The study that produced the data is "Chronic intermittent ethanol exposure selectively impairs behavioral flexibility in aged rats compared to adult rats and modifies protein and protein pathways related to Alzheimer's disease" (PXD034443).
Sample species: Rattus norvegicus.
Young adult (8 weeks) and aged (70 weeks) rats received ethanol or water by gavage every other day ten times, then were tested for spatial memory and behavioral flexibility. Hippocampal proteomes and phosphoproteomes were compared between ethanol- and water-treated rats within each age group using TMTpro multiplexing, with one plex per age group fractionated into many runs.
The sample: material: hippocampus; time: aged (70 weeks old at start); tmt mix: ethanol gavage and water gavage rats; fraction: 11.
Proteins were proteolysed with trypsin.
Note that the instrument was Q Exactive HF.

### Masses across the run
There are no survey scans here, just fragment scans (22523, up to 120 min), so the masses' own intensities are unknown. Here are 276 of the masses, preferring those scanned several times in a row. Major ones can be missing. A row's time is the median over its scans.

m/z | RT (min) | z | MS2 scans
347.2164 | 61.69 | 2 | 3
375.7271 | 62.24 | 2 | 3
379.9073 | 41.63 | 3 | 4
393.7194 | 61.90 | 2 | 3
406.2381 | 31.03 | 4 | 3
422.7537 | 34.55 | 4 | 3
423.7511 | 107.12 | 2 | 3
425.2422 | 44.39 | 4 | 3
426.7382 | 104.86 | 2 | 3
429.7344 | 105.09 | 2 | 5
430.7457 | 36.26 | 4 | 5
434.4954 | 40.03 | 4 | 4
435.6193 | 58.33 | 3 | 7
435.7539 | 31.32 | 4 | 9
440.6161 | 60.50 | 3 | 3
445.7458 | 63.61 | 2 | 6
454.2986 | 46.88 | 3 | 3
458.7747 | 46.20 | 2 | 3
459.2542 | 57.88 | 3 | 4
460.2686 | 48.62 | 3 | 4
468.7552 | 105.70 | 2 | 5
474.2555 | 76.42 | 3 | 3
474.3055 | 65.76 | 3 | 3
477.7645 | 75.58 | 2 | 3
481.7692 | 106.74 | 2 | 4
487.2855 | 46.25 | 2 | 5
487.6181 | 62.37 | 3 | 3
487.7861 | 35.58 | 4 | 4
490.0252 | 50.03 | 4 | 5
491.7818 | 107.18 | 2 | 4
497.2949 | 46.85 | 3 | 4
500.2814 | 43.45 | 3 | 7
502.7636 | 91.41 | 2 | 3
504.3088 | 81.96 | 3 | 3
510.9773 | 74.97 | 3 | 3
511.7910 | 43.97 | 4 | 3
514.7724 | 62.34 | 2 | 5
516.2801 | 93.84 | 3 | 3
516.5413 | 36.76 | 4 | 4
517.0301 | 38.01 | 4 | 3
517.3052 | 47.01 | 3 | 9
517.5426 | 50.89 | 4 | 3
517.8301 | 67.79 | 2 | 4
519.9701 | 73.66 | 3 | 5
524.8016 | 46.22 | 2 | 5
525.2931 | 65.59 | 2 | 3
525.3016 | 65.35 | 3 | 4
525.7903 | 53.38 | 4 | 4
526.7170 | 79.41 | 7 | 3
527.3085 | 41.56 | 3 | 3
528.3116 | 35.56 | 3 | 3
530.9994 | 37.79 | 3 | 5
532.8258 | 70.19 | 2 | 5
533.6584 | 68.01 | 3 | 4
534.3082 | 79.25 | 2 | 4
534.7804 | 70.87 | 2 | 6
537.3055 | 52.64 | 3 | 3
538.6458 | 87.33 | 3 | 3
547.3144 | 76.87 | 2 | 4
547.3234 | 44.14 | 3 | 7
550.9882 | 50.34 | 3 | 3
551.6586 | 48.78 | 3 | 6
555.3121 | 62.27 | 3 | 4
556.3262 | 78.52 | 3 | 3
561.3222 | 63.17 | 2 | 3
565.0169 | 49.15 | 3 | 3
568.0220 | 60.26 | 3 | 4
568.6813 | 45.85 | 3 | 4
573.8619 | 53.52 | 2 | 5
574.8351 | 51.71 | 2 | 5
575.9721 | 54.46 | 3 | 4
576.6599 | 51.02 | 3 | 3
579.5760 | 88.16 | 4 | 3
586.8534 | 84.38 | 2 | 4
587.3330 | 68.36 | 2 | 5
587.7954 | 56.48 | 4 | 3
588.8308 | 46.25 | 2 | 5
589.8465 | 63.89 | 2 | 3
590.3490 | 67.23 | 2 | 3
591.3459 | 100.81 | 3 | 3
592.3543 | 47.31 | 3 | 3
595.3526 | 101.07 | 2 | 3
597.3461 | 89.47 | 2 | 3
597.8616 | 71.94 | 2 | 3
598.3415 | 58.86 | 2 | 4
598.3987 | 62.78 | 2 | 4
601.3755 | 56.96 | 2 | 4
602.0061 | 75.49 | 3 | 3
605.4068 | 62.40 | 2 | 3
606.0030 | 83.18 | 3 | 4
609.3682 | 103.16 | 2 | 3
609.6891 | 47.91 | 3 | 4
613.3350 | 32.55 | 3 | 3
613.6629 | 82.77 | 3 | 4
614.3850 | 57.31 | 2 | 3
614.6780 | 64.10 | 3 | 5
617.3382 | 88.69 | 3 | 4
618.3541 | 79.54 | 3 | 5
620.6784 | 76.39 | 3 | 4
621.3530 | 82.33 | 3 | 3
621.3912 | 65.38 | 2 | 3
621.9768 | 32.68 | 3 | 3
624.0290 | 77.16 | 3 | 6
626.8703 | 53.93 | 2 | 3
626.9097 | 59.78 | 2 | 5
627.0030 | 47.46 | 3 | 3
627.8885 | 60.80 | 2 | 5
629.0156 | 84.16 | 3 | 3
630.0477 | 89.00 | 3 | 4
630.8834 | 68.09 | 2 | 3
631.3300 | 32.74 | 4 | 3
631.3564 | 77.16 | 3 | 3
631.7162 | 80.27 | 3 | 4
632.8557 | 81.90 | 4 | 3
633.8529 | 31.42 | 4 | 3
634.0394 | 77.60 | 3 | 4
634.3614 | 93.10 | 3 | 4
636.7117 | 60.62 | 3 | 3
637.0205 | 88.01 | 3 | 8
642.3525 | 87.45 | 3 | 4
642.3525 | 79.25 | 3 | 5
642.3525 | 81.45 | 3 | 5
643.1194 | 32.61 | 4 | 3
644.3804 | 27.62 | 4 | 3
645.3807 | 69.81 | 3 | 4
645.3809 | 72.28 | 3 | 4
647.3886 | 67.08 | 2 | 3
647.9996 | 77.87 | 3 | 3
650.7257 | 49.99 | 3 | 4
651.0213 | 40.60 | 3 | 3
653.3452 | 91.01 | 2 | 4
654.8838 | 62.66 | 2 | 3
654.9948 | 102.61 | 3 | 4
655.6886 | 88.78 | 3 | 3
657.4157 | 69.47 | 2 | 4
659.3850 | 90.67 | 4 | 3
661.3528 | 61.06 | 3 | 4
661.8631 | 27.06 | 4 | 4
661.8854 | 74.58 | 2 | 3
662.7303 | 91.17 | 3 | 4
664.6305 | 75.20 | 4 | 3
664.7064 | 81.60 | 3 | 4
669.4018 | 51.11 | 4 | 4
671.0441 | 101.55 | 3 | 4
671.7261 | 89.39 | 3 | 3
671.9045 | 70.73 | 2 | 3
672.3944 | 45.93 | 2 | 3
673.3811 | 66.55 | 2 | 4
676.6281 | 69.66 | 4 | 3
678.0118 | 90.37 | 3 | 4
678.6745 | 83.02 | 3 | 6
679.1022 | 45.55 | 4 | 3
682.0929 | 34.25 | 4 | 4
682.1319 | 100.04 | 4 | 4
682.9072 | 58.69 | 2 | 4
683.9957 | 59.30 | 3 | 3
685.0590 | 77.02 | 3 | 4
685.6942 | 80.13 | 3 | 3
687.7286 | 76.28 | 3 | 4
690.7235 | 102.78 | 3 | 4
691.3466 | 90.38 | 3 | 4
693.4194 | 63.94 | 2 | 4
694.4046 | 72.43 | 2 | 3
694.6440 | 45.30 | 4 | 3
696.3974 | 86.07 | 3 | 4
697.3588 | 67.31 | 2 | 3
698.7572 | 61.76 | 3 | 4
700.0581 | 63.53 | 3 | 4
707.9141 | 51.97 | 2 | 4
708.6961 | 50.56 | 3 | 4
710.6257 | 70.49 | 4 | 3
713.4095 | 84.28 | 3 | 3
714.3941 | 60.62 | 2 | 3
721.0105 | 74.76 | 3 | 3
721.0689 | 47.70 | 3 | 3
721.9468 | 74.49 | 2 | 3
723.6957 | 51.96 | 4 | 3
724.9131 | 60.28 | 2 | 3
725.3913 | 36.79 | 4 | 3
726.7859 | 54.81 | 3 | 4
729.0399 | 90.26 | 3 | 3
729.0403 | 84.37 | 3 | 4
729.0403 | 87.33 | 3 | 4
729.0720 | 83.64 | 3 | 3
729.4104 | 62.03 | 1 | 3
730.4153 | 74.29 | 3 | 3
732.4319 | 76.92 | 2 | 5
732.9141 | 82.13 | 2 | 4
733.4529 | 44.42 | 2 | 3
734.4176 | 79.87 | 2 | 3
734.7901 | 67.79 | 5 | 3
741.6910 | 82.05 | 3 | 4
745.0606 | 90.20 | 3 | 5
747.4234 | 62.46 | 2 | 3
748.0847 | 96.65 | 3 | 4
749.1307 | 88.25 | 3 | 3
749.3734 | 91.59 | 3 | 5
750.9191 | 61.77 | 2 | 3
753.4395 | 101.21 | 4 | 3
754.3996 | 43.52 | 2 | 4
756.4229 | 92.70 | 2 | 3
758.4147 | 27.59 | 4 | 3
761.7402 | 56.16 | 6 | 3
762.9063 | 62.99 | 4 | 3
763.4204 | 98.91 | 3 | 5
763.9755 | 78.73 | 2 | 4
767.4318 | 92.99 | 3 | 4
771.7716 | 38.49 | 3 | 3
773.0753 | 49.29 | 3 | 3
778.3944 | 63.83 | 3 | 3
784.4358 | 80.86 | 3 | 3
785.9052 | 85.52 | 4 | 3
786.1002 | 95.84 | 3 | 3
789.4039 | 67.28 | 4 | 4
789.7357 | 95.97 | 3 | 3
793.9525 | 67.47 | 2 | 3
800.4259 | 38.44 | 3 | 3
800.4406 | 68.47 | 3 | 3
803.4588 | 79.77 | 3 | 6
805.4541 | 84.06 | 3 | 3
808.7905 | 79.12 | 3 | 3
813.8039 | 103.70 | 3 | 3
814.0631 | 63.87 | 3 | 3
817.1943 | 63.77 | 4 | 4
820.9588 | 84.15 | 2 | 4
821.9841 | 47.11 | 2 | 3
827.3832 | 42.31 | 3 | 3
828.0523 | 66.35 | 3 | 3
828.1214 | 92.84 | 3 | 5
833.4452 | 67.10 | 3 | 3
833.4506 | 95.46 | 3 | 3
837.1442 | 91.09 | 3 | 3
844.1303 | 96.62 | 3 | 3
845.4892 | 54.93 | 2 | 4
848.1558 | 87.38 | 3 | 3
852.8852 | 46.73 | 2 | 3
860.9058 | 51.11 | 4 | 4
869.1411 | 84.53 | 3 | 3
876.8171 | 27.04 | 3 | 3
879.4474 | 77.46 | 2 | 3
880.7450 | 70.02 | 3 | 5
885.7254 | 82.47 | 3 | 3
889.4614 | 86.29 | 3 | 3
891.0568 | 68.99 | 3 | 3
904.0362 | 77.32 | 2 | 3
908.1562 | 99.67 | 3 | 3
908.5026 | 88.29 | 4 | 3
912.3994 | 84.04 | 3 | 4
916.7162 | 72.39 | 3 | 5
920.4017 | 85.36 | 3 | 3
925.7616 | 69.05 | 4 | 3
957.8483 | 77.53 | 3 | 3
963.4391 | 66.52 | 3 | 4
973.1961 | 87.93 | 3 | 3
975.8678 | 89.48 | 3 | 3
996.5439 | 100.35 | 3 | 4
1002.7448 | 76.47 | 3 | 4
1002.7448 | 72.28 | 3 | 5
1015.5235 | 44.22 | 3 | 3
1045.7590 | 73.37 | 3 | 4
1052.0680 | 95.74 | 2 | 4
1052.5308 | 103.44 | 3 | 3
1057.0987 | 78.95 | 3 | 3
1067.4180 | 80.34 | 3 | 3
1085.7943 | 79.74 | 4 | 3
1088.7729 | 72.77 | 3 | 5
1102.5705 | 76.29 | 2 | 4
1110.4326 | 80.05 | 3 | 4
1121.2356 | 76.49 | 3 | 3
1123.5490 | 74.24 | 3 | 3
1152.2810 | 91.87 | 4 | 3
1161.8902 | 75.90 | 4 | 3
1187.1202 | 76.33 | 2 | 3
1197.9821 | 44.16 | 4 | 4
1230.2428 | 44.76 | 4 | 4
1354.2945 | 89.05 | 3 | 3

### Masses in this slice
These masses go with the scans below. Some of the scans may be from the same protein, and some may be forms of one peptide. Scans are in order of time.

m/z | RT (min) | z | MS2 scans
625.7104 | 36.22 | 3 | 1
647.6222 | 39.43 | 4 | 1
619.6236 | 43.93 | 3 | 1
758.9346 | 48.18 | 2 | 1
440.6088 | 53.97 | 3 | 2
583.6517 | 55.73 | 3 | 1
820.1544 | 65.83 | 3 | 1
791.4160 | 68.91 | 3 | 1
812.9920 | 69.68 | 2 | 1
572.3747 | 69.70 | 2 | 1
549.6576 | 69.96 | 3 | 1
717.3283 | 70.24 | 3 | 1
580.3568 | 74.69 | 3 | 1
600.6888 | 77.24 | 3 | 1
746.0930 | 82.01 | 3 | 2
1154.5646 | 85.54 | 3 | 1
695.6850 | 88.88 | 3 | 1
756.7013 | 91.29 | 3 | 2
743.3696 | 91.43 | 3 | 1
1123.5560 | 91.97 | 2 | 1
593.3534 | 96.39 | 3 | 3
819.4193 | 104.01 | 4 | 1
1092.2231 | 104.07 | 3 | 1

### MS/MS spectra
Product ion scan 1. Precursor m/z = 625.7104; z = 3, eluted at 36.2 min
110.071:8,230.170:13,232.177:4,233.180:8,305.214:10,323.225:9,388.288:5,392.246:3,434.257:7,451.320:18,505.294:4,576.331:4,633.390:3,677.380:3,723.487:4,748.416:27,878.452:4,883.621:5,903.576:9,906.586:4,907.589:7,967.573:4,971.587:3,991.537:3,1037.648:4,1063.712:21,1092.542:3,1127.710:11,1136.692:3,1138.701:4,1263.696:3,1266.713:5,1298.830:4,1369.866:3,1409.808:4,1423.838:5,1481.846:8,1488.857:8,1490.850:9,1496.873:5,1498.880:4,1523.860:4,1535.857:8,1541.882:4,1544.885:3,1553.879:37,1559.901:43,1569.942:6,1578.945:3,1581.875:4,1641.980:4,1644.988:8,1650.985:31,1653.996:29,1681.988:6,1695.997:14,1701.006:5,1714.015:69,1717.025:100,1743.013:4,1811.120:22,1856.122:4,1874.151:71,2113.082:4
Assignments: 451.32 y1 +K(tmtpro), 883.62 y2 +K(tmtpro), 1127.71 y4 +PM(ox), 392.25 b1 +(tmtpro)-S, 633.39 b3 +LQ, 748.42 b4 +D, 1063.71 y4-CH4SO, 305.21 intact tag
Best candidate: (tmtpro)-SLQDPM(ox)K(tmtpro)K(tmtpro) 0.70; alternatively another sequence or form 0.30
Source protein: Islet cell autoantigen 1 (Ica1, Q63054), if the peptide is right
Apparently also in the isolation window: (tmtpro)-EAATSNLK(tmtpro)K(tmtpro) [z=3] - 505.29 b2, 576.33 b3, 677.38 b4, 878.45 b6, 991.54 b7, 1298.83 y6, 1369.87 y7, 1423.84 b8

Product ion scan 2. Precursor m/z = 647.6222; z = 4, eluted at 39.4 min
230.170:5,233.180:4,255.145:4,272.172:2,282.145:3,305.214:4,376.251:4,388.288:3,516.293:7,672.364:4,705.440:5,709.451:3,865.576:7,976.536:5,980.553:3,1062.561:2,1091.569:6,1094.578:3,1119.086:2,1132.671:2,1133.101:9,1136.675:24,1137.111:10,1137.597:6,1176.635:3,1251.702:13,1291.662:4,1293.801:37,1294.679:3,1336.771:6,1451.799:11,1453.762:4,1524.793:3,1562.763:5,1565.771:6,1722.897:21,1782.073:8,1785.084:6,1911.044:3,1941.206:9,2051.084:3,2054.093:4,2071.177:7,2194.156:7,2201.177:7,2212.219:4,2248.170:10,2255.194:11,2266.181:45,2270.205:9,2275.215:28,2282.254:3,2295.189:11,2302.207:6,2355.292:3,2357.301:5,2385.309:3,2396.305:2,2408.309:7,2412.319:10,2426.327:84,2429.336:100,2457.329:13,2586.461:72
Assignments: 272.17 y2 +PR, 516.29 y4 +PF, 1136.68 y7 +TSK(tmtpro), 1251.70 y8 +D, 1453.76 y10 +SD, 1524.79 y11 +A, 1722.90 y13 +PT, 2212.22 y15 +GK(tmtpro), 376.25 b1 +(tmtpro)-A, 865.58 b3 +GK(tmtpro), 1336.77 b8, 1451.80 b9 +D, 255.15 y2-NH3, 305.21 intact tag
Best candidate: (tmtpro)-AGK(tmtpro)PTASDDTSK(tmtpro)PFPR 0.99
Source protein: Tyrosine-protein kinase (Abl2, F1M0N1)

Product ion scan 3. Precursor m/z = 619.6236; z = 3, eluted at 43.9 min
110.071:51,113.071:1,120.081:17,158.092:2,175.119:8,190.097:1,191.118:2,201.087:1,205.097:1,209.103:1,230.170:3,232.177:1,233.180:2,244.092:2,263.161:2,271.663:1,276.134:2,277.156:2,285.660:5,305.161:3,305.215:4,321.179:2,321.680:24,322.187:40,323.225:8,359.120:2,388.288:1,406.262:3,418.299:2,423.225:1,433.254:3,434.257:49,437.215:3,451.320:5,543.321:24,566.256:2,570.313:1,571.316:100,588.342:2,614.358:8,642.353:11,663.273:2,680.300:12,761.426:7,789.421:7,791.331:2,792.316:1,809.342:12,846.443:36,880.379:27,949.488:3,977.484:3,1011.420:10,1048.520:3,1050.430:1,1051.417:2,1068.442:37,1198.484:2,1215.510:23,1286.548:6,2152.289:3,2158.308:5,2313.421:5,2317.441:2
Assignments: 175.12 y1 +R, 322.19 y2 +F, 437.22 y3 +D, 566.26 y4 +E, 680.30 y5 +N, 809.34 y6 +E, 880.38 y7 +A, 1011.42 y8 +M, 1068.44 y9 +G, 1215.51 y10 +F, 1286.55 y11 +A, 434.26 b1 +(tmtpro)-Q(deam), 571.32 b2 +H, 642.35 b3 +A, 321.68 b3++, 789.42 b4 +F, 846.44 b5 +G, 977.48 b6 +M, 1048.52 b7 +A, 158.09 y1-NH3, 305.16 y2-NH3, 663.27 y5-NH3, 791.33 y6-H2O, 792.32 y6-NH3, 1050.43 y9-H2O, 1051.42 y9-NH3, 1198.48 y10-NH3, 277.16 b2-H2O++, 406.26 a1, 543.32 a2, 614.36 a3, 761.43 a4, 949.49 a6, 201.09 internal AE, 205.10 internal FG, 209.10 internal HA, 244.09 internal EN, 276.13 internal AFG, 359.12 internal NED, 110.07 H immonium, 120.08 F immonium, 305.22 intact tag
Best candidate: (tmtpro)-Q(deam)HAFGMAENEDFR 0.99
Source protein: Synapsin-2 (Syn2, Q63537)

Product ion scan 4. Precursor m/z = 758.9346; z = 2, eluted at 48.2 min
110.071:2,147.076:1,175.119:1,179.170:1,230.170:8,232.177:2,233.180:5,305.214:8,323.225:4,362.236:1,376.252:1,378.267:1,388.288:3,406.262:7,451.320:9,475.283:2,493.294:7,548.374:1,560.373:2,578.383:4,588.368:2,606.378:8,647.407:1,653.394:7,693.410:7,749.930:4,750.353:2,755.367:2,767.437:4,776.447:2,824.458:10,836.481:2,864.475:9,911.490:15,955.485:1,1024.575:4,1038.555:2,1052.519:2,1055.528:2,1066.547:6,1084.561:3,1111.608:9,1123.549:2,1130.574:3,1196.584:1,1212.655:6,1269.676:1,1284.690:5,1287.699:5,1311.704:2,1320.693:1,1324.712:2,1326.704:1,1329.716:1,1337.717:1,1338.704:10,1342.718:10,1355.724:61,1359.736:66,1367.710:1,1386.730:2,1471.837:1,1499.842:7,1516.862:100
Assignments: 451.32 y1 +K(tmtpro), 653.39 y2 +W(ox), 767.44 y3 +N, 824.46 y4 +G, 911.49 y5 +S, 1024.58 y6 +I, 1111.61 y7 +S, 406.26 b1 +(tmtpro)-T, 493.29 b2 +S, 606.38 b3 +I, 693.41 b4 +S, 864.48 b6 +GN, 1066.55 b7 +W(ox), 475.28 b2-H2O, 588.37 b3-H2O, 378.27 a1, 578.38 a3, 836.48 a6, 1038.56 a7, 749.93 precursor-H2O++, 1516.86 precursor, 305.21 intact tag
Best candidate: (tmtpro)-TSISGNW(ox)K(tmtpro) 0.90
Source protein: Synapsin-2 (Syn2, Q63537) (or a close relative)

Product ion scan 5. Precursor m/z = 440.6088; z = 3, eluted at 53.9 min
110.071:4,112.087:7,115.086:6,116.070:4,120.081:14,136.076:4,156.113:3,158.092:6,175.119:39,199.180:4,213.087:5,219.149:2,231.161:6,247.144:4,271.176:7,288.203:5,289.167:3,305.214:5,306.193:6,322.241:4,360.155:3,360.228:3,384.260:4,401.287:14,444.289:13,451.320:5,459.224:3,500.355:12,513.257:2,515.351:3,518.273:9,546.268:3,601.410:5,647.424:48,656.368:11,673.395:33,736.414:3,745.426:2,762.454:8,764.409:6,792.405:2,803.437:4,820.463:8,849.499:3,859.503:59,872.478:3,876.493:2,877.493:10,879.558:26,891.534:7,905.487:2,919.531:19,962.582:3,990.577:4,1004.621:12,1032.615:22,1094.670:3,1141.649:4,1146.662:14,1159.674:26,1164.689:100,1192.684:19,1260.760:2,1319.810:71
Assignments: 175.12 y1 +R, 288.20 y2 +I, 401.29 y3 +L, 500.36 y4 +V, 647.42 y5 +F, 762.45 y6 +D, 859.50 y7 +P, 231.16 b1++ +(tmtpro)-R, 673.40 b3 +PD, 820.46 b4 +F, 919.53 b5 +V, 1032.62 b6 +L, 158.09 y1-NH3, 271.18 y2-NH3, 384.26 y3-NH3, 745.43 y6-NH3, 656.37 b3-NH3, 803.44 b4-NH3, 891.53 a5, 1004.62 a6, 1319.81 precursor, 213.09 internal PD, 219.15 internal FV-CO, 247.14 internal FV, 360.16 internal PDF, 360.23 internal FVL, 459.22 internal PDFV, 112.09 R-NH3 immonium, 120.08 F immonium, 305.21 intact tag
Best candidate: (tmtpro)-RPDFVLIR 0.99
Source protein: Synapsin-2 (Syn2, Q63537)

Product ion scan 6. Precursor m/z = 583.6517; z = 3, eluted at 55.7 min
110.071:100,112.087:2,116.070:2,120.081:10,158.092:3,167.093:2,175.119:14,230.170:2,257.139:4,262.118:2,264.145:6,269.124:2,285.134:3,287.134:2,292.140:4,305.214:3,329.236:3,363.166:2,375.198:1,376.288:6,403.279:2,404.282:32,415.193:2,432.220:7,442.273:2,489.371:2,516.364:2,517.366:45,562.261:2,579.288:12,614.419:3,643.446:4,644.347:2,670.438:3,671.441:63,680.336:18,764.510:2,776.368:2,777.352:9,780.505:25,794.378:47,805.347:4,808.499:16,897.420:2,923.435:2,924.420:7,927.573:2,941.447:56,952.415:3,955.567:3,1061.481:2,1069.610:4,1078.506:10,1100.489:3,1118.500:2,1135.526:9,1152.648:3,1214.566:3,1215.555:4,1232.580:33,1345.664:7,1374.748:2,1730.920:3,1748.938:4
Assignments: 175.12 y1 +R, 375.20 y3 +AE, 432.22 y4 +G, 579.29 y5 +F, 680.34 y6 +T, 794.38 y7 +N, 941.45 y8 +F, 1078.51 y9 +H, 1135.53 y10 +G, 1232.58 y11 +P, 1345.66 y12 +L, 404.28 b1 +(tmtpro)-V, 517.37 b2 +L, 614.42 b3 +P, 671.44 b4 +G, 808.50 b5 +H, 955.57 b6 +F, 1069.61 b7 +N, 1374.75 b10 +TFG, 158.09 y1-NH3, 287.13 y2-NH3, 415.19 y4-NH3, 562.26 y5-NH3, 776.37 y7-H2O, 777.35 y7-NH3, 923.44 y8-H2O, 924.42 y8-NH3, 1061.48 y9-NH3, 1118.50 y10-NH3, 1214.57 y11-H2O, 1215.56 y11-NH3, 1152.65 b8-H2O, 376.29 a1, 489.37 a2, 643.45 a4, 780.51 a5, 927.57 a6, 1748.94 precursor, 257.14 internal HF-CO, 262.12 internal FN, 285.13 internal HF, 292.14 internal PGH, 363.17 internal FNT, 110.07 H immonium, 112.09 R-NH3 immonium, 120.08 F immonium, 305.21 intact tag
Best candidate: (tmtpro)-VLPGHFNTFGAER 0.99
Source protein: Acyl-coenzyme A thioesterase MBLAC2 (Mblac2, D4A249)

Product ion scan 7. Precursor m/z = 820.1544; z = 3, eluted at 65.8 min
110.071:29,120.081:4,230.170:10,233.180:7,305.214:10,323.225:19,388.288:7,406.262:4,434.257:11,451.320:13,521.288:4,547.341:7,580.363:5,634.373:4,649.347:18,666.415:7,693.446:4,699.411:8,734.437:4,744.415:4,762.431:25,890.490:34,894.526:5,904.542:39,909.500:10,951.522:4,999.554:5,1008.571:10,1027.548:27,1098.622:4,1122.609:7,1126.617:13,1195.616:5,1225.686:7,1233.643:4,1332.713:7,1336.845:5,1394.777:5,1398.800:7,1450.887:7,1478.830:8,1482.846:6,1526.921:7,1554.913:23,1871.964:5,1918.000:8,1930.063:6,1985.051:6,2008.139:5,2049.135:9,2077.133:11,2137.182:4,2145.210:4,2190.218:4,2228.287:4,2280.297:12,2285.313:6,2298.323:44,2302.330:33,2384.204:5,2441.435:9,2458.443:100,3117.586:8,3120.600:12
Assignments: 451.32 y1 +K(tmtpro), 580.36 y2 +E, 693.45 y3 +L, 904.54 y5 +PN, 1336.85 y6 +K(tmtpro), 1450.89 y7 +N, 434.26 b1 +(tmtpro)-E, 547.34 b2 +I, 634.37 b3 +S, 762.43 b4 +Q, 909.50 b5 +F, 1008.57 b6 +V, 1122.61 b7 +N, 1554.91 b8 +K(tmtpro), 2008.14 b12, 744.42 b4-H2O, 406.26 a1, 734.44 a4, 1526.92 a8, 2458.44 precursor, 120.08 F immonium, 305.21 intact tag
Best candidate: (tmtpro)-EISQFVNK(tmtpro)PNLEK(tmtpro) 0.99
Source protein: Golgin B1 (Golgb1, G3V6A8)

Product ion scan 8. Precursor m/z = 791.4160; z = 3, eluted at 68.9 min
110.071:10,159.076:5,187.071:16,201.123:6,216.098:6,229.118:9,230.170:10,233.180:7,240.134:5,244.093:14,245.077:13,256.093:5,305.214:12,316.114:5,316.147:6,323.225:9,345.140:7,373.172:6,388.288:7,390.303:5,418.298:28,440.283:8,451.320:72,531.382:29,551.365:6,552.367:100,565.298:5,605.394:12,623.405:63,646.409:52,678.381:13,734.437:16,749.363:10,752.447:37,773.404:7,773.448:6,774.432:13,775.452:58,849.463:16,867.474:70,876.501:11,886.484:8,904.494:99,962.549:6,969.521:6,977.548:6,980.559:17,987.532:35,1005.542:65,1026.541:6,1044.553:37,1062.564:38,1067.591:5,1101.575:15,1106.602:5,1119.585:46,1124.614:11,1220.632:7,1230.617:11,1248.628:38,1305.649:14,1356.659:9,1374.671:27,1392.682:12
Assignments: 451.32 y1 +K(tmtpro), 552.37 y2 +T, 623.41 y3 +A, 752.45 y4 +E, 867.47 y5 +D, 980.56 y6 +L, 1067.59 y7 +S, 1124.61 y8 +G, 418.30 b1 +(tmtpro)-L, 531.38 b2 +L, 646.41 b3 +D, 775.45 b4 +E, 904.49 b5 +E, 1005.54 b6 +T, 1062.56 b7 +G, 1119.59 b8 +G, 1248.63 b9 +E, 1305.65 b10 +G, 1392.68 b11 +S, 605.39 y3-H2O, 734.44 y4-H2O, 849.46 y5-H2O, 962.55 y6-H2O, 1106.60 y8-H2O, 886.48 b5-H2O, 987.53 b6-H2O, 1044.55 b7-H2O, 1101.58 b8-H2O, 1230.62 b9-H2O, 1374.67 b11-H2O, 390.30 a1, 876.50 a5, 977.55 a6, 1220.63 a9, 159.08 internal TG, 187.07 internal GE, 201.12 internal SL, 216.10 internal TGG, 229.12 internal LD, 244.09 internal GGE, 245.08 internal DE, 316.11 internal DEA, 345.14 internal ETGG, 373.17 internal GSLD, 305.21 intact tag
Best candidate: (tmtpro)-LLDEETGGEGSLDEATK(tmtpro) 0.99
Source protein: RCG51505, isoform CRA_a (Palm3, A6IYB5)

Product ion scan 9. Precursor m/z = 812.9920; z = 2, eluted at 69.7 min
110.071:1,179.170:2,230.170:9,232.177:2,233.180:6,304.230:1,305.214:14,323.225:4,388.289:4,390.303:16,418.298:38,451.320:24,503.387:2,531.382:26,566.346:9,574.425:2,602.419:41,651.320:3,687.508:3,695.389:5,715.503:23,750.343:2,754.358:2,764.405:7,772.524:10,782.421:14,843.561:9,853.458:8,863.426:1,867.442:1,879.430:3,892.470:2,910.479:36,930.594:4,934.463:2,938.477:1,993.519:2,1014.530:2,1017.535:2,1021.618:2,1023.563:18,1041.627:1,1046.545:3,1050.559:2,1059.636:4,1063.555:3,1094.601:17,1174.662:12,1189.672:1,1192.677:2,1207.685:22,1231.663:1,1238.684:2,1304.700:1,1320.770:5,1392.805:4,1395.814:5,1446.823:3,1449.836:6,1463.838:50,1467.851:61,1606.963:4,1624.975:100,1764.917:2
Assignments: 451.32 y1 +K(tmtpro), 566.35 y2 +D, 695.39 y3 +E, 1023.56 y7, 1094.60 y8 +A, 1207.69 y9 +L, 418.30 b1 +(tmtpro)-L, 531.38 b2 +L, 602.42 b3 +A, 930.59 b7, 1059.64 b8 +E, 1174.66 b9 +D, 1189.67 y9-H2O, 1041.63 b8-H2O, 390.30 a1, 503.39 a2, 574.43 a3, 1624.98 precursor, 305.21 intact tag
Best candidate: (tmtpro)-LLAGGLTEDK(tmtpro) 0.50; alternatively (tmtpro)-LALGGLTEDK(tmtpro) 0.15; alternatively (tmtpro)-LALGLGTEDK(tmtpro) 0.10; alternatively another sequence or form 0.25

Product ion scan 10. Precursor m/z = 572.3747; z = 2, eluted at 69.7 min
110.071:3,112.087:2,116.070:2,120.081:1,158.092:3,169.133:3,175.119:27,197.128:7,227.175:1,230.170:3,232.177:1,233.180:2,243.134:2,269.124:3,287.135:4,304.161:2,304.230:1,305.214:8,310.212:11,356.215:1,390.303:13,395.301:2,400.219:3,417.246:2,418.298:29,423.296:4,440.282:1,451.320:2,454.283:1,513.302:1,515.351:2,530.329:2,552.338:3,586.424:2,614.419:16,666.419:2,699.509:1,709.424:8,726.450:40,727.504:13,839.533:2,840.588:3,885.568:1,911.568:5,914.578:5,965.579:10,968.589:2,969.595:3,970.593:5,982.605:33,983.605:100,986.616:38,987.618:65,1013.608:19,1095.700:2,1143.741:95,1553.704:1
Assignments: 175.12 y1 +R, 304.16 y2 +E, 417.25 y3 +I, 530.33 y4 +I, 726.45 y6 +PV, 418.30 b1 +(tmtpro)-I, 515.35 b2 +P, 614.42 b3 +V, 727.50 b4 +I, 840.59 b5 +I, 158.09 y1-NH3, 287.14 y2-NH3, 400.22 y3-NH3, 513.30 y4-NH3, 709.42 y6-NH3, 390.30 a1, 586.42 a3, 699.51 a4, 1143.74 precursor, 310.21 internal PVI, 356.22 internal IIE, 423.30 internal PVII, 552.34 internal PVIIE, 112.09 R-NH3 immonium, 305.21 intact tag
Best candidate: (tmtpro)-IPVIIER 0.99
Source protein: Microtubule-associated protein 1 light chain 3 alpha (Map1lc3a, Q6XVN8) (or a close relative)

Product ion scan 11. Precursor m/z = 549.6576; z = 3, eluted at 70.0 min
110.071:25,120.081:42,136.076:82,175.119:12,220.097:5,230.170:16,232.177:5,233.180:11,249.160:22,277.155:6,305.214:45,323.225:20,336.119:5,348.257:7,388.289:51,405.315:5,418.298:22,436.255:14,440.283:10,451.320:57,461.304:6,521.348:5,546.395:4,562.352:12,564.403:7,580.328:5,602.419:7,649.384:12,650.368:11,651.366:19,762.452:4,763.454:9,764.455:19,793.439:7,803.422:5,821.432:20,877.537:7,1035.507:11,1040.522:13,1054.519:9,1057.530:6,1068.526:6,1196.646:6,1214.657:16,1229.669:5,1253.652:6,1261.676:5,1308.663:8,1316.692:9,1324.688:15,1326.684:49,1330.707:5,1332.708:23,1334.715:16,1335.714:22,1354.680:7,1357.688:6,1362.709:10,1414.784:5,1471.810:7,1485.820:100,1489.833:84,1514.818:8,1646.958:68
Assignments: no assignments
Best candidate: no confident match

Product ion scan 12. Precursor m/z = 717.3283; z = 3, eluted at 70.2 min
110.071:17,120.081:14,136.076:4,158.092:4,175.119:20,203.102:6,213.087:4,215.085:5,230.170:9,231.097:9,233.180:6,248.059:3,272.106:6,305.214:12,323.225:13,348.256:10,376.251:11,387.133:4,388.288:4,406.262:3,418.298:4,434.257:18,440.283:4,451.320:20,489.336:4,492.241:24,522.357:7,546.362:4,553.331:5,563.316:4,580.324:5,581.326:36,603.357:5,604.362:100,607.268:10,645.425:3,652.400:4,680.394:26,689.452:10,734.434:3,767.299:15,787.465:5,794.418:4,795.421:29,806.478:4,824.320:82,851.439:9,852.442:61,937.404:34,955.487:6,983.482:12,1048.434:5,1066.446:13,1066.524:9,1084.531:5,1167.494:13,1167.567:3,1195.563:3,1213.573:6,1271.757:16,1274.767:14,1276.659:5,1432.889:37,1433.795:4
Assignments: 175.12 y1 +R, 492.24 y4 +STE, 607.27 y5 +D, 767.30 y6 +C(cam), 824.32 y7 +G, 937.40 y8 +L, 1066.45 y9 +E, 1167.49 y10 +T, 434.26 b1 +(tmtpro)-E, 581.33 b2 +F, 680.39 b3 +V, 795.42 b4 +D, 852.44 b5 +G, 983.48 b6 +M, 1084.53 b7 +T, 1213.57 b8 +E, 158.09 y1-NH3, 1048.43 y9-H2O, 563.32 b2-H2O, 1066.52 b7-H2O, 1195.56 b8-H2O, 406.26 a1, 553.33 a2, 652.40 a3, 955.49 a6, 203.10 internal TE-CO, 213.09 internal TE-H2O, 231.10 internal TE, 120.08 F immonium, 305.21 intact tag
Best candidate: (tmtpro)-EFVDGMTELGC(cam)DSTER 0.99
Source protein: DCN1-like protein (Dcun1d2, A0A0U1RRP2)

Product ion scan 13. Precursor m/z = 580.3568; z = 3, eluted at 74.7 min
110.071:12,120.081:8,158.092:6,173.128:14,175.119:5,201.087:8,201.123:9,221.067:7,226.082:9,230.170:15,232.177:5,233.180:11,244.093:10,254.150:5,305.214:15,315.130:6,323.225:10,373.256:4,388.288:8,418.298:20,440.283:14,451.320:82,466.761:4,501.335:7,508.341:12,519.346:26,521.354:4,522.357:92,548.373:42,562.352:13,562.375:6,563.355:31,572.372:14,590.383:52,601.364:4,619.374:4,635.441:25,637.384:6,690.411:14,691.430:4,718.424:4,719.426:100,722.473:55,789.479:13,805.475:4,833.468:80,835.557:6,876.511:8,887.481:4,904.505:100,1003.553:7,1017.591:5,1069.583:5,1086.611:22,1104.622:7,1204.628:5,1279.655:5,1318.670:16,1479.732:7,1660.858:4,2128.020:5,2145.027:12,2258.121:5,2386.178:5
Assignments: 451.32 y1 +K(tmtpro), 522.36 y2 +A, 635.44 y3 +L, 722.47 y4 +S, 835.56 y5 +L, 418.30 b1 +(tmtpro)-L, 519.35 b2 +T, 590.38 b3 +A, 719.43 b4 +E, 833.47 b5 +N, 904.51 b6 +A, 1017.59 b7 +L, 1104.62 b8 +S, 501.34 b2-H2O, 572.37 b3-H2O, 887.48 b6-NH3, 1086.61 b8-H2O, 691.43 a4, 805.48 a5, 876.51 a6, 173.13 internal LS-CO, 201.09 internal AE, 201.12 internal LS, 226.08 internal EN-H2O, 244.09 internal EN, 315.13 internal AEN, 305.21 intact tag
Best candidate: (tmtpro)-LTAENALSLAK(tmtpro) 0.99
Source protein: Golgin B1 (Golgb1, G3V6A8)

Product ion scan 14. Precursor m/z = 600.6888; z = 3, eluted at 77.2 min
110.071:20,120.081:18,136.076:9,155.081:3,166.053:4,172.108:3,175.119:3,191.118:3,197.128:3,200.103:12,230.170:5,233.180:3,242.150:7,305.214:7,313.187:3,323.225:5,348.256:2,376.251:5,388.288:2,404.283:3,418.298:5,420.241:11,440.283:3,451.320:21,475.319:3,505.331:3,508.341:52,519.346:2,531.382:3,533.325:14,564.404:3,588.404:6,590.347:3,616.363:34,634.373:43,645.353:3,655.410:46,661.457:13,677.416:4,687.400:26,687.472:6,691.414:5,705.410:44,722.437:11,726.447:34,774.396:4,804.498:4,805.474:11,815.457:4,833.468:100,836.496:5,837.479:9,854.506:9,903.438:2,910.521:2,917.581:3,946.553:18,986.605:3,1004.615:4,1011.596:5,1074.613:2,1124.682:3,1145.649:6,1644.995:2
Assignments: 451.32 y1 +K(tmtpro), 508.34 y2 +G, 655.41 y3 +F, 726.45 y4 +A, 854.51 y5 +Q, 420.24 b1 +(tmtpro)-D, 533.33 b2 +L, 634.37 b3 +T, 705.41 b4 +A, 833.47 b5 +Q, 946.55 b6 +I, 1074.61 b7 +Q, 1145.65 b8 +A, 837.48 y5-NH3, 616.36 b3-H2O, 687.40 b4-H2O, 815.46 b5-H2O, 505.33 a2, 677.42 a4, 805.47 a5, 172.11 internal AQ-CO, 200.10 internal AQ, 242.15 internal QI, 313.19 internal AQI, 120.08 F immonium, 305.21 intact tag
Best candidate: (tmtpro)-DLTAQIQAFGK(tmtpro) 0.99
Source protein: Golgin B1 (Golgb1, G3V6A8)

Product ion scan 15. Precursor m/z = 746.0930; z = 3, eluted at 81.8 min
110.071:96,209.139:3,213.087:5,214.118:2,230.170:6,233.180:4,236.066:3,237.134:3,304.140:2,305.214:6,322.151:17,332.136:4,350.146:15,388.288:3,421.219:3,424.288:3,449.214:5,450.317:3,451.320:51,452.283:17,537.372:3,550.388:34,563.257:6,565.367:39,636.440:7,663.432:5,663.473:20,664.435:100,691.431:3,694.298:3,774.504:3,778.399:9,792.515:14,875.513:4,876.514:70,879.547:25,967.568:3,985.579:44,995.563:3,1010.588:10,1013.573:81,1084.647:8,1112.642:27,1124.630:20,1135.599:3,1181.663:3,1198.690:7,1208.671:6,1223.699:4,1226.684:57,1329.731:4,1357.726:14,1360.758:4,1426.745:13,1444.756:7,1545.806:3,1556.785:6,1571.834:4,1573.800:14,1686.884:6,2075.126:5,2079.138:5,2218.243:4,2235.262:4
Assignments: 451.32 y1 +K(tmtpro), 550.39 y2 +V, 663.47 y3 +L, 792.52 y4 +E, 879.55 y5 +S, 1010.59 y6 +M, 1124.63 y7 +N, 1223.70 y8 +V, 1360.76 y9 +H, 452.28 b1 +(tmtpro)-F, 565.37 b2 +L, 664.44 b3 +V, 876.51 b5 +PD, 1013.57 b6 +H, 1112.64 b7 +V, 1226.68 b8 +N, 1357.73 b9 +M, 1444.76 b10 +S, 1573.80 b11 +E, 1686.88 b12 +L, 774.50 y4-H2O, 995.56 b6-H2O, 1208.67 b8-H2O, 1426.75 b10-H2O, 1556.79 b11-NH3, 778.40 b11-H2O++, 424.29 a1, 537.37 a2, 636.44 a3, 985.58 a6, 1084.65 a7, 1198.69 a8, 1329.73 a9, 1545.81 a11, 209.14 internal HV-CO, 213.09 internal PD, 214.12 internal VN, 237.13 internal HV, 350.15 internal PDH, 449.21 internal VPDH, 563.26 internal PDHVN, 694.30 internal PDHVNM, 110.07 H immonium, 305.21 intact tag
Best candidate: (tmtpro)-FLVPDHVNMSELVK(tmtpro) 0.99
Source protein: Microtubule-associated protein 1 light chain 3 alpha (Map1lc3a, Q6XVN8)

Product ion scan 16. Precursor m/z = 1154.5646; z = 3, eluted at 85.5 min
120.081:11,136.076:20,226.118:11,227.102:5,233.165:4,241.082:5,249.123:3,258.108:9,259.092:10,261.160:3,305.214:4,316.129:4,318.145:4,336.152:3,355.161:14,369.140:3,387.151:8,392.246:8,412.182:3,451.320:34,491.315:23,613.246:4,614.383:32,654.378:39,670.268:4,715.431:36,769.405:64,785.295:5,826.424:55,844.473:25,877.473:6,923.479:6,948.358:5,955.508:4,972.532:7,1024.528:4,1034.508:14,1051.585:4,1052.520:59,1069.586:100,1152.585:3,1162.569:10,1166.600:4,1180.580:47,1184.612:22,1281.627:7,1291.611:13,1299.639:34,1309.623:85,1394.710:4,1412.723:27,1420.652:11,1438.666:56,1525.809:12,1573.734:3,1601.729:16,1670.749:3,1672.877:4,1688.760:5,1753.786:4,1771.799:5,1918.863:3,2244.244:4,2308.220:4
Assignments: 451.32 y1 +K(tmtpro), 614.38 y2 +Y, 715.43 y3 +T, 844.47 y4 +E, 972.53 y5 +Q, 1069.59 y6 +P, 1184.61 y7 +D, 1299.64 y8 +D, 1412.72 y9 +I, 1525.81 y10 +I, 1672.88 y11 +F, 392.25 b1 +(tmtpro)-S, 491.32 b2 +V, 654.38 b3 +Y, 769.41 b4 +D, 826.42 b5 +G, 923.48 b6 +P, 1052.52 b7 +E, 1180.58 b8 +Q, 1309.62 b9 +E, 1438.67 b10 +E, 1601.73 b11 +Y, 1688.76 b12 +S, 955.51 y5-NH3, 1166.60 y7-H2O, 1281.63 y8-H2O, 1394.71 y9-H2O, 1034.51 b7-H2O, 1162.57 b8-H2O, 1291.61 b9-H2O, 1420.65 b10-H2O, 1670.75 b12-H2O, 1771.80 b13-H2O, 1918.86 b14-H2O, 1024.53 a7, 1152.59 a8, 1573.73 a11, 226.12 internal PQ, 227.10 internal PE, 233.17 internal FI-CO, 241.08 internal EE-H2O, 249.12 internal TF, 258.11 internal EQ, 259.09 internal EE, 261.16 internal FI, 355.16 internal PEQ, 369.14 internal EQE-H2O, 387.15 internal EQE, 412.18 internal GPEQ, 613.25 internal PEQEE, 120.08 F immonium, 136.08 Y immonium, 305.21 intact tag
Best candidate: (tmtpro)-SVYDGPEQEEYSTFIIDDPQETYK(tmtpro) 0.99
Source protein: RAS p21 protein activator 3 (Rasa3, A0ABK0LSE9)

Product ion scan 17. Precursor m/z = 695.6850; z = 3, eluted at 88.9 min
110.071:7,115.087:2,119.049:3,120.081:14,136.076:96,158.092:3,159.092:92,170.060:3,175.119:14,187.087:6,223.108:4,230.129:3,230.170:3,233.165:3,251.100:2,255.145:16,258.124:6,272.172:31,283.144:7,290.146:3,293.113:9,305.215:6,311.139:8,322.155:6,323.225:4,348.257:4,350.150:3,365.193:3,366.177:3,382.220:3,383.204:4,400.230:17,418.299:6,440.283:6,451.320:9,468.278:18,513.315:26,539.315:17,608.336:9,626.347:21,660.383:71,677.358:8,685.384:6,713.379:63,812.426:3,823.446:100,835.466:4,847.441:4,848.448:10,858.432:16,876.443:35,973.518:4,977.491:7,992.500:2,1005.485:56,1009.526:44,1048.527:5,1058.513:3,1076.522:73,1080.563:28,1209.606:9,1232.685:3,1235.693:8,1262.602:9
Assignments: 175.12 y1 +R, 272.17 y2 +P, 400.23 y3 +Q, 513.32 y4 +L, 660.38 y5 +F, 823.45 y6 +Y, 1009.53 y7 +W, 1080.56 y8 +A, 1209.61 y9 +E, 468.28 b1 +(tmtpro)-Y, 539.32 b2 +A, 626.35 b3 +S, 713.38 b4 +S, 876.44 b5 +Y, 1005.49 b6 +E, 1076.52 b7 +A, 1262.60 b8 +W, 158.09 y1-NH3, 255.15 y2-NH3, 382.22 y3-H2O, 383.20 y3-NH3, 992.50 y7-NH3, 608.34 b3-H2O, 858.43 b5-H2O, 1058.51 b7-H2O, 440.28 a1, 685.38 a4, 848.45 a5, 977.49 a6, 1048.53 a7, 223.11 internal SY-CO, 230.13 internal AW-CO, 251.10 internal SY, 258.12 internal AW, 283.14 internal YF-CO, 293.11 internal YE, 311.14 internal YF, 322.16 internal WY-CO, 350.15 internal WY, 120.08 F immonium, 136.08 Y immonium, 159.09 W immonium, 305.22 intact tag
Best candidate: (tmtpro)-YASSYEAWYFLQPR 0.99
Source protein: RAS p21 protein activator 3 (Rasa3, A0ABK0LSE9)

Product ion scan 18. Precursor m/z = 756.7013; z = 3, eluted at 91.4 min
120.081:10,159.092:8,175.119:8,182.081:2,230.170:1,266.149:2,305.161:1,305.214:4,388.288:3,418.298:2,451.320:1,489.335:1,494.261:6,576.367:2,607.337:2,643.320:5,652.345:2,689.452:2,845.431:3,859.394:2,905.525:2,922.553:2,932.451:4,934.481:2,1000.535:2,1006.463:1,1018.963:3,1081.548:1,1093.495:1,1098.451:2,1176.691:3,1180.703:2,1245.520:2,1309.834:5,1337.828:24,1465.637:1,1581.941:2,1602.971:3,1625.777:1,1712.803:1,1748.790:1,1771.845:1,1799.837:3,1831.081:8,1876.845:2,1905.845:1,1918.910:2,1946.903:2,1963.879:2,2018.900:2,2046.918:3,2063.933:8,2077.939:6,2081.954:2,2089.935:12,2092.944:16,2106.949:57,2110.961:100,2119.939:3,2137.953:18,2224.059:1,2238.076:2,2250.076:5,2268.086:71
Assignments: no assignments
Best candidate: no peptide assigned

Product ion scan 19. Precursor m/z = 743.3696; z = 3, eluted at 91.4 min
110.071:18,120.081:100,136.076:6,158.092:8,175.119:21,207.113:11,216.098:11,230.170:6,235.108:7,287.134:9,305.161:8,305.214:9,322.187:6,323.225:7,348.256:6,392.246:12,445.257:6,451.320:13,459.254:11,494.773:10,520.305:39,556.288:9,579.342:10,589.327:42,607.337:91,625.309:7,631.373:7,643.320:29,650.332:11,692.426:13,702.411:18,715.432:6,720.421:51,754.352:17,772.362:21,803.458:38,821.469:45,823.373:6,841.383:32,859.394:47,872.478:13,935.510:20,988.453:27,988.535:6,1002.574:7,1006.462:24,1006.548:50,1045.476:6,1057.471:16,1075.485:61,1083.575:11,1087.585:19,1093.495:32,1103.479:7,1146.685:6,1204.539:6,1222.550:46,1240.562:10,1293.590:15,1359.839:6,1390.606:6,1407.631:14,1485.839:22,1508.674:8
Assignments: no assignments
Best candidate: unidentified

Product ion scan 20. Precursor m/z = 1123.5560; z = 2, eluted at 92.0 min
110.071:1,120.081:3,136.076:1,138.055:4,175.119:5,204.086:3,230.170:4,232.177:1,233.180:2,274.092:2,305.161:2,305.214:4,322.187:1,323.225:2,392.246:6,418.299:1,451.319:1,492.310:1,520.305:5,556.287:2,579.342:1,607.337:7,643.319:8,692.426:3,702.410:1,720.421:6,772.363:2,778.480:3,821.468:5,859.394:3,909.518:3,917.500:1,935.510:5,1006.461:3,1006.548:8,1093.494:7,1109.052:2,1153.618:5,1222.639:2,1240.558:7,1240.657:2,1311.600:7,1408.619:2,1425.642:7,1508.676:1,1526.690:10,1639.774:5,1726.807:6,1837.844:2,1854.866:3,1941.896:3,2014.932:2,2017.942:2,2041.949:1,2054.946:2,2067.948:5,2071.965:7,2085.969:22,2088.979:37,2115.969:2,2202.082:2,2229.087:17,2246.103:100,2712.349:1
Assignments: 175.12 y1 +R, 322.19 y2 +F, 556.29 y4 +SF, 643.32 y5 +S, 772.36 y6 +E, 859.39 y7 +S, 1006.46 y8 +F, 1093.49 y9 +S, 1240.56 y10 +F, 1311.60 y11 +A, 1425.64 y12 +N, 1526.69 y13 +T, 1639.77 y14 +L, 1726.81 y15 +S, 1854.87 y16 +Q, 392.25 b1 +(tmtpro)-S, 520.31 b2 +Q, 607.34 b3 +S, 720.42 b4 +L, 821.47 b5 +T, 935.51 b6 +N, 1006.55 b7 +A, 1153.62 b8 +F, 1240.66 b9 +S, 305.16 y2-NH3, 1408.62 y12-NH3, 1508.68 y13-H2O, 1837.84 y16-NH3, 702.41 b4-H2O, 917.50 b6-H2O, 1222.64 b9-H2O, 492.31 a2, 579.34 a3, 692.43 a4, 2246.10 precursor, 120.08 F immonium, 305.21 intact tag
Best candidate: (tmtpro)-SQSLTNAFSFSESSFFR 0.99
Source protein: Synapsin-2 (Syn2, Q63537)

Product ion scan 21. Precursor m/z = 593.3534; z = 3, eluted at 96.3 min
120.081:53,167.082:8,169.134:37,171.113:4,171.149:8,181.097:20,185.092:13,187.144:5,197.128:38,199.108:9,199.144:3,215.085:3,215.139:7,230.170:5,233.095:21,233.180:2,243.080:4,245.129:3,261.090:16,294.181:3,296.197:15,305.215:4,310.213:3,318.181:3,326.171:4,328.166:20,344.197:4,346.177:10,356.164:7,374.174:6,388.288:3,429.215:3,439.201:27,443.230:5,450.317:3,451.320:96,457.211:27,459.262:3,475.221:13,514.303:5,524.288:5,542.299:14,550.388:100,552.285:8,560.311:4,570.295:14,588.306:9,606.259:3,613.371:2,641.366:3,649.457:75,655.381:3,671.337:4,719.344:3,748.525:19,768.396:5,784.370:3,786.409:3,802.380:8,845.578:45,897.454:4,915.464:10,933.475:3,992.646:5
Assignments: 451.32 y1 +K(tmtpro), 550.39 y2 +V, 649.46 y3 +V, 748.53 y4 +V, 845.58 y5 +P, 992.65 y6 +F, 261.09 b2 +EM, 374.17 b3 +L, 475.22 b4 +T, 588.31 b5 +L, 786.41 b7 +PT, 933.48 b8 +F, 243.08 b2-H2O, 356.16 b3-H2O, 457.21 b4-H2O, 570.30 b5-H2O, 768.40 b7-H2O, 915.46 b8-H2O, 233.10 a2, 346.18 a3, 560.31 a5, 169.13 internal PV-CO, 171.11 internal PT-CO, 171.15 internal VV-CO, 181.10 internal PT-H2O, 187.14 internal LT-CO, 197.13 internal PV, 199.11 internal PT, 199.14 internal VV, 215.14 internal LT, 245.13 internal FP, 296.20 internal PVV, 344.20 internal FPV, 443.23 internal PTFP, 459.26 internal MLTL, 542.30 internal PTFPV, 641.37 internal PTFPVV, 120.08 F immonium, 305.22 intact tag
Best candidate: EMLTLPTFPVVVK(tmtpro) 0.99
Source protein: Synapsin-2 (Syn2, Q63537)

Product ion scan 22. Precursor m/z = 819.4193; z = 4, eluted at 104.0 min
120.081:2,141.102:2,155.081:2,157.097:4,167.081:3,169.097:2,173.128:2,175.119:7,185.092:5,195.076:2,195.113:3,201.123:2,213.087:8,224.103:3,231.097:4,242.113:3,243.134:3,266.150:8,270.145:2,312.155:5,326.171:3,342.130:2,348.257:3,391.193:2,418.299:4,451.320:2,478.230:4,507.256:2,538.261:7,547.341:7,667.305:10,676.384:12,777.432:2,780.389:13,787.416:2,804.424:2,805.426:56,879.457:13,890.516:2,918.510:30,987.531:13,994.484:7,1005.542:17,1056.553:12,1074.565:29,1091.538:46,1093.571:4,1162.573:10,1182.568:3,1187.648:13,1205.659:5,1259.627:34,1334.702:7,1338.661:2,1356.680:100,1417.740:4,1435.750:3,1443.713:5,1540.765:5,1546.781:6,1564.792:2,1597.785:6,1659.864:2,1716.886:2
Assignments: 175.12 y1 +R, 391.19 y3 +TD, 538.26 y4 +F, 667.31 y5 +E, 780.39 y6 +L, 879.46 y7 +V, 994.48 y8 +D, 1091.54 y9 +P, 1162.57 y10 +A, 1259.63 y11 +P, 1356.68 y12 +P, 1443.71 y13 +S, 1540.77 y14 +P, 1597.79 y15 +G, 418.30 b1 +(tmtpro)-L, 547.34 b2 +E, 676.38 b3 +E, 805.43 b4 +E, 918.51 b5 +L, 1005.54 b6 +S, 1205.66 b8 +SL, 1334.70 b9 +E, 1435.75 b10 +T, 1564.79 b11 +E, 1338.66 y12-H2O, 787.42 b4-H2O, 987.53 b6-H2O, 1074.57 b7-H2O, 1187.65 b8-H2O, 1417.74 b10-H2O, 1546.78 b11-H2O, 1659.86 b12-H2O, 1716.89 b13-H2O, 777.43 a4, 890.52 a5, 141.10 internal PA-CO, 155.08 internal GP, 157.10 internal PS-CO, 167.08 internal PS-H2O, 169.10 internal PA, 173.13 internal LS-CO, 185.09 internal PS, 195.11 internal PP, 201.12 internal LS, 213.09 internal PD, 224.10 internal GPS-H2O, 231.10 internal ET, 242.11 internal GPS, 243.13 internal EL, 266.15 internal PPA, 312.16 internal PDV, 478.23 internal PPAPD, 120.08 F immonium
Best candidate: (tmtpro)-LEEELSSLETELGPSPPAPDVLEFTDR 0.99
Source protein: Vacuolar protein sorting-associated protein 51 homolog (Vps51, A6HZC7)

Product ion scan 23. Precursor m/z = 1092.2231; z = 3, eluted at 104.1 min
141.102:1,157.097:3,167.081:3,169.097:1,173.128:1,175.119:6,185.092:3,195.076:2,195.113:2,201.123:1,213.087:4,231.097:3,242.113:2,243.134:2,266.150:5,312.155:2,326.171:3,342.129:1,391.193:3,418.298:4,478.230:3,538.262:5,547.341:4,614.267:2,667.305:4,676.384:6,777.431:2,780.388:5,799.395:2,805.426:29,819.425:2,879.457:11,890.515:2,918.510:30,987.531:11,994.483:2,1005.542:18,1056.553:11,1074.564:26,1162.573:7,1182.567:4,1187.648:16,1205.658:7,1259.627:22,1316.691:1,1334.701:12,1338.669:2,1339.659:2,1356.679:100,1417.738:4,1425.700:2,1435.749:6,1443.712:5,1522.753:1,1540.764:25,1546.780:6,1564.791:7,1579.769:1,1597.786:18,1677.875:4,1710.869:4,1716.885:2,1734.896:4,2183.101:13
Same neutral mass as scan 22, at another charge and at about the same time. Shared peaks include scan 22's y7, y8, y10, y11, y12, y13, y14 and y15.
Assignments: 175.12 y1 +R, 391.19 y3 +TD, 538.26 y4 +F, 667.31 y5 +E, 780.39 y6 +L, 879.46 y7 +V, 994.48 y8 +D, 1162.57 y10 +AP, 1259.63 y11 +P, 1356.68 y12 +P, 1443.71 y13 +S, 1540.76 y14 +P, 1597.79 y15 +G, 799.40 y15++, 1710.87 y16 +L, 2183.10 y20, 418.30 b1 +(tmtpro)-L, 547.34 b2 +E, 676.38 b3 +E, 805.43 b4 +E, 918.51 b5 +L, 1005.54 b6 +S, 1205.66 b8 +SL, 1334.70 b9 +E, 1435.75 b10 +T, 1564.79 b11 +E, 1677.88 b12 +L, 1734.90 b13 +G, 1338.67 y12-H2O, 1339.66 y12-NH3, 1425.70 y13-H2O, 1522.75 y14-H2O, 1579.77 y15-H2O, 987.53 b6-H2O, 1074.56 b7-H2O, 1187.65 b8-H2O, 1316.69 b9-H2O, 1417.74 b10-H2O, 1546.78 b11-H2O, 1716.89 b13-H2O, 777.43 a4, 890.52 a5, 141.10 internal PA-CO, 157.10 internal PS-CO, 167.08 internal PS-H2O, 169.10 internal PA, 173.13 internal LS-CO, 185.09 internal PS, 195.11 internal PP, 201.12 internal LS, 213.09 internal PD, 231.10 internal ET, 242.11 internal GPS, 243.13 internal EL, 266.15 internal PPA, 312.16 internal PDV, 478.23 internal PPAPD
Best candidate: (tmtpro)-LEEELSSLETELGPSPPAPDVLEFTDR 0.99
Source protein: Vacuolar protein sorting-associated protein 51 homolog (Vps51, A6HZC7)

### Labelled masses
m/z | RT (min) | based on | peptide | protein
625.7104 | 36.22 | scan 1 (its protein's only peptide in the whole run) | (tmtpro)-SLQDPM(ox)K(tmtpro)K(tmtpro) (uncertain) | Ica1, if the peptide is right (rests on one peptide)
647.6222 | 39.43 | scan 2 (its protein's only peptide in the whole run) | (tmtpro)-AGK(tmtpro)PTASDDTSK(tmtpro)PFPR | Abl2 (rests on one peptide)
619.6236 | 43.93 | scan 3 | (tmtpro)-Q(deam)HAFGMAENEDFR | Syn2
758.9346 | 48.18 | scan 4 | (tmtpro)-TSISGNW(ox)K(tmtpro) | Syn2 (or a close relative)
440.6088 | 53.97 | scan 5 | (tmtpro)-RPDFVLIR | Syn2
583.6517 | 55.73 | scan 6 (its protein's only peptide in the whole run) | (tmtpro)-VLPGHFNTFGAER | Mblac2 (rests on one peptide)
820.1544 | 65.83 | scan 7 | (tmtpro)-EISQFVNK(tmtpro)PNLEK(tmtpro) | Golgb1
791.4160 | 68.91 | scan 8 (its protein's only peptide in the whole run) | (tmtpro)-LLDEETGGEGSLDEATK(tmtpro) | Palm3 (rests on one peptide)
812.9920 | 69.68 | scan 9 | (tmtpro)-LLAGGLTEDK(tmtpro) (uncertain) | -
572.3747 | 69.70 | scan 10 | (tmtpro)-IPVIIER | Map1lc3a (or a close relative)
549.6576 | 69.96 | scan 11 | unknown | -
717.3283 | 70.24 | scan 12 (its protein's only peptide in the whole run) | (tmtpro)-EFVDGMTELGC(cam)DSTER | Dcun1d2 (rests on one peptide)
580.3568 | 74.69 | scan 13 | (tmtpro)-LTAENALSLAK(tmtpro) | Golgb1
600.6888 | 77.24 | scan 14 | (tmtpro)-DLTAQIQAFGK(tmtpro) | Golgb1
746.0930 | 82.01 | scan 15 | (tmtpro)-FLVPDHVNMSELVK(tmtpro) | Map1lc3a
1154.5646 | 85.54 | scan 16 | (tmtpro)-SVYDGPEQEEYSTFIIDDPQETYK(tmtpro) | Rasa3
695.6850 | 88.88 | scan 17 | (tmtpro)-YASSYEAWYFLQPR | Rasa3
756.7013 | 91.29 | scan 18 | unknown | -
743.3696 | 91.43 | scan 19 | unknown | -
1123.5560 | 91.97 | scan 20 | (tmtpro)-SQSLTNAFSFSESSFFR | Syn2
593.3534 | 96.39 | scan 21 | EMLTLPTFPVVVK(tmtpro) | Syn2
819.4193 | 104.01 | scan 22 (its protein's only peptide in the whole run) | (tmtpro)-LEEELSSLETELGPSPPAPDVLEFTDR | Vps51 (rests on one peptide)
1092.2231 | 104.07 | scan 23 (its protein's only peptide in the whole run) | (tmtpro)-LEEELSSLETELGPSPPAPDVLEFTDR | Vps51 (rests on one peptide)

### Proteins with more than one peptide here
- Scans 3, 4, 5, 20 and 21: 5 peptides of Synapsin-2 (Syn2, Q63537). These scans cover residues 180-200, 258-270, 330-337 and 544-560 of its 586 residues. 1 of the peptides could also come from a close relative.
- Scans 7, 13 and 14: 3 peptides of Golgin B1 (Golgb1, G3V6A8). These scans cover residues 432-444, 2698-2708 and 3134-3144 of its 3228 residues.
- Scans 10 and 15: 2 peptides of Microtubule-associated protein 1 light chain 3 alpha (Map1lc3a, Q6XVN8). These scans cover residues 31-37 and 52-65 of its 121 residues. 1 of the peptides could also come from a close relative.
- Scans 16 and 17: 2 peptides of RAS p21 protein activator 3 (Rasa3, A0ABK0LSE9). These scans cover residues 338-351 and 838-861 of its 917 residues.